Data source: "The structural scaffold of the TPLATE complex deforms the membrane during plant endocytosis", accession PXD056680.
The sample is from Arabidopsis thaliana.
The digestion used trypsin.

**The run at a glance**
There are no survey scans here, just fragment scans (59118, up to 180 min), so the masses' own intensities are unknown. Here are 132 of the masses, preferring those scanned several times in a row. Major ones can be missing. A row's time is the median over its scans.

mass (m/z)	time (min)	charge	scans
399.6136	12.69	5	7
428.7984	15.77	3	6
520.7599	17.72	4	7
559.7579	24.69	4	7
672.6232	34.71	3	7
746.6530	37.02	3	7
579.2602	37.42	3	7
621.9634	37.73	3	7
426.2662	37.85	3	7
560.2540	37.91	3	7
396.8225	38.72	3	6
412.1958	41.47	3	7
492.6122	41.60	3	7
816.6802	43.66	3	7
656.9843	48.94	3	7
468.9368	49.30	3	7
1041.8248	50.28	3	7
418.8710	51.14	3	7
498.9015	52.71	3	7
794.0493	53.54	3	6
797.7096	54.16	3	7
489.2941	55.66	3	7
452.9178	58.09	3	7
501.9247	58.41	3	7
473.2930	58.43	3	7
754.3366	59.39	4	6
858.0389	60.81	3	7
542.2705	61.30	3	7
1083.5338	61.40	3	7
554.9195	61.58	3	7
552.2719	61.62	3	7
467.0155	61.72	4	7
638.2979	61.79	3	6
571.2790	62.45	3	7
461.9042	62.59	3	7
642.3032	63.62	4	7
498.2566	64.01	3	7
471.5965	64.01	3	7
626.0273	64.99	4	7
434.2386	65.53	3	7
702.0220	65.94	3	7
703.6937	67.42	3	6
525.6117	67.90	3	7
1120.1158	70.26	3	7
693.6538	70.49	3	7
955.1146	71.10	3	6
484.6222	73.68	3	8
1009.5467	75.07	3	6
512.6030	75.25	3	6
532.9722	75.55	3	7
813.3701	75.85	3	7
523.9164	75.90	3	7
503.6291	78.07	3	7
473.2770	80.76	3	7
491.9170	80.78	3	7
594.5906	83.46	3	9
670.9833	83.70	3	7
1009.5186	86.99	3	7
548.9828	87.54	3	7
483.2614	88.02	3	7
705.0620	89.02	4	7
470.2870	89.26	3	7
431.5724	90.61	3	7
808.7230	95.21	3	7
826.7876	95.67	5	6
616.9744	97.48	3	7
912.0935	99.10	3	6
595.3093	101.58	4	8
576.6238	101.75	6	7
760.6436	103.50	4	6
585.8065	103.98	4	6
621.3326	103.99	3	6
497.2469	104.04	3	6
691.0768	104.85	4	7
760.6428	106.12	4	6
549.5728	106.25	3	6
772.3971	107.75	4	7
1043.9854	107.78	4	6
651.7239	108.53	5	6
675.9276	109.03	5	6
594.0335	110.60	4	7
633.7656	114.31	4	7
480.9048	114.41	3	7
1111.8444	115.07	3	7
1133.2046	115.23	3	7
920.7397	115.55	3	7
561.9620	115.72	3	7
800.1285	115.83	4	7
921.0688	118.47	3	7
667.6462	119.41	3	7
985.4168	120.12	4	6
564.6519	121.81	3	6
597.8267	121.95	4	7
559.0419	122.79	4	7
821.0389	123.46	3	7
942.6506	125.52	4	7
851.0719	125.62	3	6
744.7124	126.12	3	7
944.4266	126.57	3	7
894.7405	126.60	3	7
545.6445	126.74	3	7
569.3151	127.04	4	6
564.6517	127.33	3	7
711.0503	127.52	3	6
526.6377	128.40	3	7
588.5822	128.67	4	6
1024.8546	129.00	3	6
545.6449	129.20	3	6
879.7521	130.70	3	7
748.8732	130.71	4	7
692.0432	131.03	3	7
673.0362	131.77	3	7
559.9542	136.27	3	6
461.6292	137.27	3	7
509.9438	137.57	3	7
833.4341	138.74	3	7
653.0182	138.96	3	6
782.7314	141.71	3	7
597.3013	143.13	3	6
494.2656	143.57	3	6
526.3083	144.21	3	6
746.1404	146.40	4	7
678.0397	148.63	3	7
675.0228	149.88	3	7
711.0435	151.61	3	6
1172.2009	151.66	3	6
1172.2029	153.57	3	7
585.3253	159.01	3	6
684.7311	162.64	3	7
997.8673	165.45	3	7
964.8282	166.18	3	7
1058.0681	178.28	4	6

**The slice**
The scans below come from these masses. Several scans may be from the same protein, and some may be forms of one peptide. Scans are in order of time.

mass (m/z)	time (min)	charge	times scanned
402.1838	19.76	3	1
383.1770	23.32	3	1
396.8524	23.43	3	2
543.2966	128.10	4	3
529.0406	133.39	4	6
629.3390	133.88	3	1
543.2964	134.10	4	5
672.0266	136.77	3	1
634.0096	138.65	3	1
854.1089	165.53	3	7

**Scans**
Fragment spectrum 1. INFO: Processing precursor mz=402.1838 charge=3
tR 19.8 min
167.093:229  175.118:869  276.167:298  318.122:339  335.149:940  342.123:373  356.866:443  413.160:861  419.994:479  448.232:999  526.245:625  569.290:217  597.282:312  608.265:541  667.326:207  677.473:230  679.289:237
Call: M(ox)H(cam)ALAC(cam)IC(cam)R
Chance of being right: 0.45
Could also be: (cam)-M(ox)HALAC(cam)IC(cam)R - 0.30
The peaks do not settle the modification site.
Protein: Protein TPLATE (TPLATE, F4J8D3), if the peptide is right
Assigned peaks (best match): y1 at 175.118, y2 at 335.149, y3 at 448.232, y4 at 608.265, b2 at 342.123, b3 at 413.160, b4 at 526.245, b5 at 597.282, y2-NH3 at 318.122, a5 at 569.290

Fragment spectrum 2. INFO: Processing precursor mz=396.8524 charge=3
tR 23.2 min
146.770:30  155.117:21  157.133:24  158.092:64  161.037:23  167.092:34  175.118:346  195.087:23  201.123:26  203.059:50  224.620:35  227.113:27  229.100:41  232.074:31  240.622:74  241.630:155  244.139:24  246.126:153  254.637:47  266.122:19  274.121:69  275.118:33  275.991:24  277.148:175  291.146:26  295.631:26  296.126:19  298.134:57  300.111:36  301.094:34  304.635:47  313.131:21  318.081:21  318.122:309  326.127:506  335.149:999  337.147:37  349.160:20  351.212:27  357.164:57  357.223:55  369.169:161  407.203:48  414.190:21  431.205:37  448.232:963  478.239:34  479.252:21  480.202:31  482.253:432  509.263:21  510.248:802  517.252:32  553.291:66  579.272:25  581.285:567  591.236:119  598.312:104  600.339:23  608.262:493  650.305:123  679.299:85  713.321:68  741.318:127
Call: (cam)-MHALAC(cam)IC(cam)R
Chance of being right: 0.50
Could also be: MH(cam)ALAC(cam)IC(cam)R - 0.25
The peaks do not settle the modification site.
Protein: Protein TPLATE (TPLATE, F4J8D3), if the peptide is right
Assigned peaks (best match): y1 at 175.118, y2 at 335.149, y3 at 448.232, y3²⁺ at 224.620, y4 at 608.262, y4²⁺ at 304.635, y5 at 679.299, b2 at 326.127, b4 at 510.248, b5 at 581.285, b5²⁺ at 291.146, b6 at 741.318, y1-NH3 at 158.092, y2-NH3 at 318.122, y3-NH3 at 431.205, y4-NH3 at 591.236, a2 at 298.134, a3 at 369.169, a4 at 482.253, a5 at 553.291, a6 at 713.321, internal-AC(cam) at 232.074, internal-C(cam)I-CO at 246.126, internal-C(cam)I at 274.121

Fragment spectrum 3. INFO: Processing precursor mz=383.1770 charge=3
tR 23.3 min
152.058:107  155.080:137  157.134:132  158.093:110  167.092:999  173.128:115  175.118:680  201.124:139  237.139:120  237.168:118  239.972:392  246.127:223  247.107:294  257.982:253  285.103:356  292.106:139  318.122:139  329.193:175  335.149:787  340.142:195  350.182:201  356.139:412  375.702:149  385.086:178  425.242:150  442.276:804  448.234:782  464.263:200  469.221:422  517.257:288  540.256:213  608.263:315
Call: M(ox)HALAC(cam)IC(cam)R
Chance of being right: 0.98
Could also be: -
Protein: Protein TPLATE (TPLATE, F4J8D3)
Assigned peaks: y1 at 175.118, y2 at 335.149, y3 at 448.234, y4 at 608.263, b2 at 285.103, b3 at 356.139, b4 at 469.221, b5 at 540.256, y1-NH3 at 158.093, y2-NH3 at 318.122

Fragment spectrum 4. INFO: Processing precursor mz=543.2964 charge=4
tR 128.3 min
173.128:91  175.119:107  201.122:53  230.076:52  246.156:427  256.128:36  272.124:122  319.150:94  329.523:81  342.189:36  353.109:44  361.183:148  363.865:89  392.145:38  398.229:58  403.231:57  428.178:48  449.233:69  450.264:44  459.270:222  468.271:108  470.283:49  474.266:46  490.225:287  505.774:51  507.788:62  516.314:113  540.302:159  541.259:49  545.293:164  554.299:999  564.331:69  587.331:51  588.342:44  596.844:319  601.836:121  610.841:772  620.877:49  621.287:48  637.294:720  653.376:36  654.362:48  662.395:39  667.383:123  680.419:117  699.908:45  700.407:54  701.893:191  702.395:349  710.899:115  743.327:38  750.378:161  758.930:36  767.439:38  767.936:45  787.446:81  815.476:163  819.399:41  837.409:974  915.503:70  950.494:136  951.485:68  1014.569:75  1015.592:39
Call: RGQKPLPGTD(cam)IISLFEDAR
Chance of being right: 0.90
Could also be: -
Protein: Protein TPLATE (TPLATE, F4J8D3)
Assigned peaks: y1 at 175.119, y2 at 246.156, y3 at 361.183, y4 at 490.225, y5 at 637.294, y5²⁺ at 319.150, y6 at 750.378, y7 at 837.409, y8 at 950.494, b3 at 342.189, b4 at 470.283, b6 at 680.419, b9²⁺ at 468.271, b10²⁺ at 554.299, b11²⁺ at 610.841, b12²⁺ at 667.383, b13²⁺ at 710.899, b13³⁺ at 474.266, b14²⁺ at 767.439, y7-H2O at 819.399, b9-H2O²⁺ at 459.270, b10-H2O²⁺ at 545.293, b11-H2O²⁺ at 601.836, b13-H2O²⁺ at 701.893, b14-NH3²⁺ at 758.930, internal-IS-CO at 173.128, internal-IS at 201.122, internal-PGT at 256.128, internal-FED at 392.145, internal-PGTD(cam) at 428.178, internal-PGTD(cam)I at 541.259, b14²⁺+i at 767.936

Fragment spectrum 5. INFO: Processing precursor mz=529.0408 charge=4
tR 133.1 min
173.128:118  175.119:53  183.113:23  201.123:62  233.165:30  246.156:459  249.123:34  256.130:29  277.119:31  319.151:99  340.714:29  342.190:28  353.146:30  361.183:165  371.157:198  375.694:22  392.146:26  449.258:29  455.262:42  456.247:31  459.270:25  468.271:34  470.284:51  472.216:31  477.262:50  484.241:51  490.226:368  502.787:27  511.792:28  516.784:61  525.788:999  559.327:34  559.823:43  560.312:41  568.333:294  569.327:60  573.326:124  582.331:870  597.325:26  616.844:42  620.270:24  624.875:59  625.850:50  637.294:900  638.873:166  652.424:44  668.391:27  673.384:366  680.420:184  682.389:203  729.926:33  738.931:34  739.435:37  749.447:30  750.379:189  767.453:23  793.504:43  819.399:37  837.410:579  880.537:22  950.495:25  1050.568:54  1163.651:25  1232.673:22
Against scan 4, this peptide measures about 57.02 Da lighter. Recurring here: scan 4's y2, y3, y4, y5, y5²⁺, y6, y7 and y8. Moved by the same mass, divided by the ion's charge: scan 4's b10²⁺ to 525.788, b11²⁺ to 582.331, b12²⁺ to 638.873, b13²⁺ to 682.389, b13³⁺ to 455.262.
Call: RGQKPLPGTDIISLFEDAR
Chance of being right: 0.99
Could also be: -
Protein: Protein TPLATE (TPLATE, F4J8D3)
Assigned peaks: y1 at 175.119, y2 at 246.156, y3 at 361.183, y4 at 490.226, y5 at 637.294, y5²⁺ at 319.151, y6 at 750.379, y6²⁺ at 375.694, y7 at 837.410, y8 at 950.495, b3 at 342.190, b4 at 470.284, b6 at 680.420, b6²⁺ at 340.714, b9²⁺ at 468.271, b10 at 1050.568, b10²⁺ at 525.788, b11 at 1163.651, b11²⁺ at 582.331, b12²⁺ at 638.873, b13²⁺ at 682.389, b13³⁺ at 455.262, b14²⁺ at 738.931, y4-H2O at 472.216, y5-NH3 at 620.270, y7-H2O at 819.399, b9-H2O²⁺ at 459.270, b10-H2O²⁺ at 516.784, b11-H2O²⁺ at 573.326, b13-H2O²⁺ at 673.384, b14-H2O²⁺ at 729.926, a6 at 652.424, internal-IS-CO at 173.128, internal-IS-H2O at 183.113, internal-IS at 201.123, internal-FE-CO at 249.123, internal-PGT at 256.130, internal-FE at 277.119, internal-PGTD at 371.157, internal-FED at 392.146, internal-PGTDI at 484.241, internal-PGTDII at 597.325, b14²⁺+i at 739.435

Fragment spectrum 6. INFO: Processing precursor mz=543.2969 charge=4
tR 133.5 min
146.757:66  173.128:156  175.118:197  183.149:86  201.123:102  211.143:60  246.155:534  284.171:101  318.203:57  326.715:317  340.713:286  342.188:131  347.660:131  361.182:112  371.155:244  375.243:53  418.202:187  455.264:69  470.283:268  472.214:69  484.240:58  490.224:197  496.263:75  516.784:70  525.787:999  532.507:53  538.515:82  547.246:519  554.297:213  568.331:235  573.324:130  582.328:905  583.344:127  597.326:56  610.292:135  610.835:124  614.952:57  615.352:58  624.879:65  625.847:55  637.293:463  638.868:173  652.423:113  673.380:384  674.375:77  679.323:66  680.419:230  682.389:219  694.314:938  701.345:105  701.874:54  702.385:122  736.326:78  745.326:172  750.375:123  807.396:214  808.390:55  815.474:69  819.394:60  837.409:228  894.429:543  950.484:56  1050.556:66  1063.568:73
Call: RGQKPLPGTDIISLFED(cam)AR
Chance of being right: 0.35
Could also be: RGQKPLPGTDIISLFE(cam)DAR - 0.35
The peaks do not settle the modification site.
Protein: Protein TPLATE (TPLATE, F4J8D3), if the peptide is right
Assigned peaks (best match): y1 at 175.118, y2 at 246.155, y3 at 418.202, y4 at 547.246, y5 at 694.314, y5²⁺ at 347.660, y6 at 807.396, y7 at 894.429, b3 at 342.188, b4 at 470.283, b5²⁺ at 284.171, b6 at 680.419, b6²⁺ at 340.713, b10²⁺ at 525.787, b11²⁺ at 582.328, b12²⁺ at 638.868, b13²⁺ at 682.389, b13³⁺ at 455.264, b10-H2O²⁺ at 516.784, b11-H2O²⁺ at 573.324, b13-H2O²⁺ at 673.380, a6 at 652.423, internal-IS-CO at 173.128, internal-PL-CO at 183.149, internal-IS at 201.123, internal-PL at 211.143, internal-PGTD at 371.155, internal-PGTDI at 484.240, internal-PGTDII at 597.326

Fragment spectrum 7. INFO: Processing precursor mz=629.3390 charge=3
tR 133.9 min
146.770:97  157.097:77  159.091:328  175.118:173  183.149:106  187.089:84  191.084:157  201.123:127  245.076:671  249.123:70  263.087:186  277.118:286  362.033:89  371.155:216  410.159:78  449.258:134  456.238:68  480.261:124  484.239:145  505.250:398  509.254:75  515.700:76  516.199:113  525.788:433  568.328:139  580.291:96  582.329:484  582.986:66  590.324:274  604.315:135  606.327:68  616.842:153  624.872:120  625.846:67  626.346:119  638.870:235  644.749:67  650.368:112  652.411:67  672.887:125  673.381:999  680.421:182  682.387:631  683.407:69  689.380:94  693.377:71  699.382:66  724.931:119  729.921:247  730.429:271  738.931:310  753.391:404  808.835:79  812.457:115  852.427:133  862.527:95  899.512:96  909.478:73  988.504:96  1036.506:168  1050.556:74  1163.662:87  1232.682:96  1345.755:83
Against scan 5, the neutral mass is about 227.14 Da lighter. Recurring here: that scan's b6, b10, b10²⁺, b11, b11²⁺, b12²⁺, b13²⁺ and b14²⁺. Moved by the same mass: scan 5's y4 to 263.087 (y2 here), y5 to 410.159 (y3 here).
Call: RGQKPLPGTDIISLFED
Chance of being right: 0.90
Could also be: -
Protein: Protein TPLATE (TPLATE, F4J8D3)
Assigned peaks: y2 at 263.087, y3 at 410.159, b6 at 680.421, b10 at 1050.556, b10²⁺ at 525.788, b11 at 1163.662, b11²⁺ at 582.329, b12²⁺ at 638.870, b13²⁺ at 682.387, b14²⁺ at 738.931, b15²⁺ at 812.457, y2-H2O at 245.076, b13-H2O at 1345.755, b13-H2O²⁺ at 673.381, b14-H2O²⁺ at 729.921, internal-IS at 201.123, internal-FE-CO at 249.123, internal-FE at 277.118, internal-PGTD at 371.155, internal-PGTDI at 484.239, b14-H2O²⁺+i at 730.429

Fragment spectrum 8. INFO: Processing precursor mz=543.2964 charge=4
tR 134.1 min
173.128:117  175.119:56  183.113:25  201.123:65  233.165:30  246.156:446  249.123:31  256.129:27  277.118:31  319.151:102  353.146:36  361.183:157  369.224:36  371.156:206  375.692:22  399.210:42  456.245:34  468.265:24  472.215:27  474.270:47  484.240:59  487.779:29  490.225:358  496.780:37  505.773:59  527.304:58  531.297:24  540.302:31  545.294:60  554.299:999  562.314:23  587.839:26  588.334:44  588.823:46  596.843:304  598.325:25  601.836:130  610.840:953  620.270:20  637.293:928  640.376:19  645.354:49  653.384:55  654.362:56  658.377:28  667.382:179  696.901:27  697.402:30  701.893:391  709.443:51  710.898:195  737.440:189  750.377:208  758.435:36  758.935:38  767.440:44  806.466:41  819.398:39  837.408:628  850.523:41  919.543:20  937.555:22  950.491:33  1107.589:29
The same precursor as scan 4, but 6 min later. A modification may sit on another residue here, which would move the fragments between the two sites. Recurring here: scan 4's y2, y3, y4, y5, y5²⁺, y6, y7 and y8.
Call: (cam)-RGQKPLPGTDIISLFEDAR
Chance of being right: 0.55
Could also be: -
Protein: Protein TPLATE (TPLATE, F4J8D3), if the peptide is right
Assigned peaks: y1 at 175.119, y2 at 246.156, y3 at 361.183, y4 at 490.225, y5 at 637.293, y5²⁺ at 319.151, y6 at 750.377, y6²⁺ at 375.692, y7 at 837.408, y8 at 950.491, b3 at 399.210, b4 at 527.304, b6 at 737.440, b6²⁺ at 369.224, b9²⁺ at 496.780, b10 at 1107.589, b10²⁺ at 554.299, b11²⁺ at 610.840, b12²⁺ at 667.382, b13²⁺ at 710.898, b13³⁺ at 474.270, b14²⁺ at 767.440, y4-H2O at 472.215, y5-NH3 at 620.270, y7-H2O at 819.398, b9-H2O²⁺ at 487.779, b10-H2O²⁺ at 545.294, b11-H2O²⁺ at 601.836, b12-H2O²⁺ at 658.377, b13-H2O²⁺ at 701.893, b14-H2O²⁺ at 758.435, a6 at 709.443, internal-IS-CO at 173.128, internal-IS-H2O at 183.113, internal-IS at 201.123, internal-FE-CO at 249.123, internal-PGT at 256.129, internal-FE at 277.118, internal-PGTD at 371.156, internal-PGTDI at 484.240, b14-H2O²⁺+i at 758.935

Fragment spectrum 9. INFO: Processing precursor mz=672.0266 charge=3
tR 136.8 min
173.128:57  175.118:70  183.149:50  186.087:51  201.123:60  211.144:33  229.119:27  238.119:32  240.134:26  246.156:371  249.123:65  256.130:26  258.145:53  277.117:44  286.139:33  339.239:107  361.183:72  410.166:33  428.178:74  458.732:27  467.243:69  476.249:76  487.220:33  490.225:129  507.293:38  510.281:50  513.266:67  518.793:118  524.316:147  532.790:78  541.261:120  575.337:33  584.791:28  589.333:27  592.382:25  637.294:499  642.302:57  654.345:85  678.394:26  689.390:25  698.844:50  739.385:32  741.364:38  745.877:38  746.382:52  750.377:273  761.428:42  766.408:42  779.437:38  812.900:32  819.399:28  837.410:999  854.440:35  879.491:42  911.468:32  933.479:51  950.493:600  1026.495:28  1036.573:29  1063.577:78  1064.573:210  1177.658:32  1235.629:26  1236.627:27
Against scan 5, the neutral mass is about 99.08 Da lighter. The peaks in common include scan 5's y1, y2, y3, y4, y5, y6, y7 and y8. Shifted by that mass, divided by the ion's charge: scan 5's b10²⁺ to 476.249 (b9²⁺ here), b11 to 1064.573 (b10 here), b11²⁺ to 532.790 (b10²⁺ here), b12²⁺ to 589.333 (b11²⁺ here), b14²⁺ to 689.390 (b13²⁺ here).
Call: GQKPLPGTD(cam)IISLFEDAR
Chance of being right: 0.90
Could also be: -
Protein: Protein TPLATE (TPLATE, F4J8D3)
Assigned peaks: y1 at 175.118, y2 at 246.156, y3 at 361.183, y4 at 490.225, y5 at 637.294, y6 at 750.377, y7 at 837.410, y8 at 950.493, y9 at 1063.577, y10 at 1235.629, y13²⁺ at 745.877, b2 at 186.087, b5 at 524.316, b7 at 678.394, b8 at 779.437, b9²⁺ at 476.249, b10 at 1064.573, b10²⁺ at 532.790, b11 at 1177.658, b11²⁺ at 589.333, b13²⁺ at 689.390, y7-H2O at 819.399, b5-NH3 at 507.293, b8-H2O at 761.428, b9-H2O at 933.479, b9-H2O²⁺ at 467.243, b17-H2O²⁺ at 911.468, a10 at 1036.573, internal-IS-CO at 173.128, internal-PL-CO at 183.149, internal-IS at 201.123, internal-PL at 211.144, internal-PGT-H2O at 238.119, internal-FE-CO at 249.123, internal-PGT at 256.130, internal-D(cam)I-CO at 258.145, internal-FE at 277.117, internal-D(cam)I at 286.139, internal-KPL at 339.239, internal-PGTD(cam) at 428.178, internal-PGTD(cam)I at 541.261, internal-PGTD(cam)II at 654.345, y13²⁺+i at 746.382, y10+i at 1236.627

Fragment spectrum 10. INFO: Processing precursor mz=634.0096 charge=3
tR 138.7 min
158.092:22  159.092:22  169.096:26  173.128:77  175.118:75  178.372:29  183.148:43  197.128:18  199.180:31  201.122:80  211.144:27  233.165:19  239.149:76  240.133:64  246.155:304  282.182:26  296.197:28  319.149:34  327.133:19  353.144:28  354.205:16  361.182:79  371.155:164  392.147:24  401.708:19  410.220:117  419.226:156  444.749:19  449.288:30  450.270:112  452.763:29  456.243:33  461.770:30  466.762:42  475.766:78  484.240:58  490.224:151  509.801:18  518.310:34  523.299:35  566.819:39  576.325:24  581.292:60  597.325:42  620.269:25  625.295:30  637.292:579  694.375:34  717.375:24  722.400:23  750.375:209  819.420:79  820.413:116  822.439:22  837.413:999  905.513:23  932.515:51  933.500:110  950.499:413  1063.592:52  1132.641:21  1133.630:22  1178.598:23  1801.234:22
Compared with scan 9, the neutral mass is about 114.05 Da lighter. Shared peaks include that scan's y2, y3, y4, y5, y6, y7, y8 and y9. Shifted by that mass, divided by the ion's charge: scan 9's b9²⁺ to 419.226 (b8²⁺ here), b10²⁺ to 475.766 (b9²⁺ here).
Call: QKPLPGTDIISLFEDAR
Chance of being right: 0.99
Could also be: -
Protein: Protein TPLATE (TPLATE, F4J8D3)
Assigned peaks: y1 at 175.118, y2 at 246.155, y3 at 361.182, y4 at 490.224, y5 at 637.292, y5²⁺ at 319.149, y6 at 750.375, y7 at 837.413, y8 at 950.499, y9 at 1063.592, y10 at 1178.598, y13²⁺ at 717.375, y15²⁺ at 822.439, b8²⁺ at 419.226, b9²⁺ at 475.766, y1-NH3 at 158.092, y5-NH3 at 620.269, y10-NH3²⁺ at 581.292, b2-H2O at 239.149, b2-NH3 at 240.133, b3-NH3²⁺ at 169.096, b4-H2O at 449.288, b4-NH3 at 450.270, b8-H2O at 819.420, b8-NH3 at 820.413, b8-H2O²⁺ at 410.220, b9-H2O at 932.515, b9-NH3 at 933.500, b9-H2O²⁺ at 466.762, b10-H2O²⁺ at 523.299, b11-H2O at 1132.641, b11-NH3 at 1133.630, b11-H2O²⁺ at 566.819, internal-IS-CO at 173.128, internal-PL-CO at 183.148, internal-IS at 201.122, internal-PL at 211.144, internal-PGTD at 371.155, internal-PGTDI at 484.240, internal-PGTDII at 597.325

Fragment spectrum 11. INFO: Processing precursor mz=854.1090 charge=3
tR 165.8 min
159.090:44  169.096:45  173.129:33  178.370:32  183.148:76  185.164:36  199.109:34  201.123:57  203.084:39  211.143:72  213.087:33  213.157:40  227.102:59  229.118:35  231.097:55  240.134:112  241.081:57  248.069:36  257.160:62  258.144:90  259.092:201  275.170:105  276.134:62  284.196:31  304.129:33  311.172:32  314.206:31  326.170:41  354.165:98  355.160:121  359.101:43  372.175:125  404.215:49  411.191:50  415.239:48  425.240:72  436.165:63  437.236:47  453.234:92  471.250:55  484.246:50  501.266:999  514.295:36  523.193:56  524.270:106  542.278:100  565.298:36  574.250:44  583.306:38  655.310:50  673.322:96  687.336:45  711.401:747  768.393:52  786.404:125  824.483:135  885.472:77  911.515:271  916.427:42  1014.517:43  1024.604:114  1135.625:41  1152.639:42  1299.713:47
Call: EELVAMLVESC(cam)FQLSLPLPEQK
Chance of being right: 0.99
Could also be: -
Protein: Protein TPLATE (TPLATE, F4J8D3)
Assigned peaks: y2 at 275.170, y3 at 404.215, y4 at 501.266, y6 at 711.401, y7 at 824.483, y8 at 911.515, y9 at 1024.604, y11 at 1299.713, b2 at 259.092, b3 at 372.175, b4 at 471.250, b5 at 542.278, b6 at 673.322, b7 at 786.404, b8 at 885.472, b9 at 1014.517, y2-H2O at 257.160, y2-NH3 at 258.144, y4-NH3 at 484.246, y10-NH3 at 1135.625, b2-H2O at 241.081, b3-H2O at 354.165, b4-H2O at 453.234, b5-H2O at 524.270, b6-H2O at 655.310, b7-H2O at 768.393, a2 at 231.097, internal-LS-CO at 173.129, internal-LP-CO at 183.148, internal-LV-CO at 185.164, internal-PE-CO at 199.109, internal-LS at 201.123, internal-AM at 203.084, internal-LP at 211.143, internal-LV at 213.157, internal-PE at 227.102, internal-VE at 229.118, internal-SC(cam) at 248.069, internal-FQ at 276.134, internal-LVA at 284.196, internal-LSL at 314.206, internal-PEQ at 355.160, internal-LVAM at 415.239, internal-C(cam)FQ at 436.165, internal-PLPE at 437.236, internal-SC(cam)FQ at 523.193, internal-PLPEQ at 565.298

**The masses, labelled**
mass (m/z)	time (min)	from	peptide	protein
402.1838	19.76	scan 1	M(ox)H(cam)ALAC(cam)IC(cam)R (only a guess)	TPLATE, if the peptide is right
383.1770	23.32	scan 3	M(ox)HALAC(cam)IC(cam)R	TPLATE
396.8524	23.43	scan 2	(cam)-MHALAC(cam)IC(cam)R (only a guess)	TPLATE, if the peptide is right
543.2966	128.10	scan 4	RGQKPLPGTD(cam)IISLFEDAR	TPLATE
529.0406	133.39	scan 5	RGQKPLPGTDIISLFEDAR	TPLATE
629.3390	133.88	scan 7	RGQKPLPGTDIISLFED	TPLATE
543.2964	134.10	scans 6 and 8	(cam)-RGQKPLPGTDIISLFEDAR (uncertain)	TPLATE, if the peptide is right
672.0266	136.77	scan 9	GQKPLPGTD(cam)IISLFEDAR	TPLATE
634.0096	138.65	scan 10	QKPLPGTDIISLFEDAR	TPLATE
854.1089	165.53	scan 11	EELVAMLVESC(cam)FQLSLPLPEQK	TPLATE

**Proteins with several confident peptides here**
- Scans 3, 4, 5, 7, 9, 10 and 11: 6 peptides of Protein TPLATE (TPLATE, F4J8D3). These scans cover residues 399-407, 422-440 and 456-477 of its 1176 residues. Scans 1, 2, 6 and 8 may belong here too.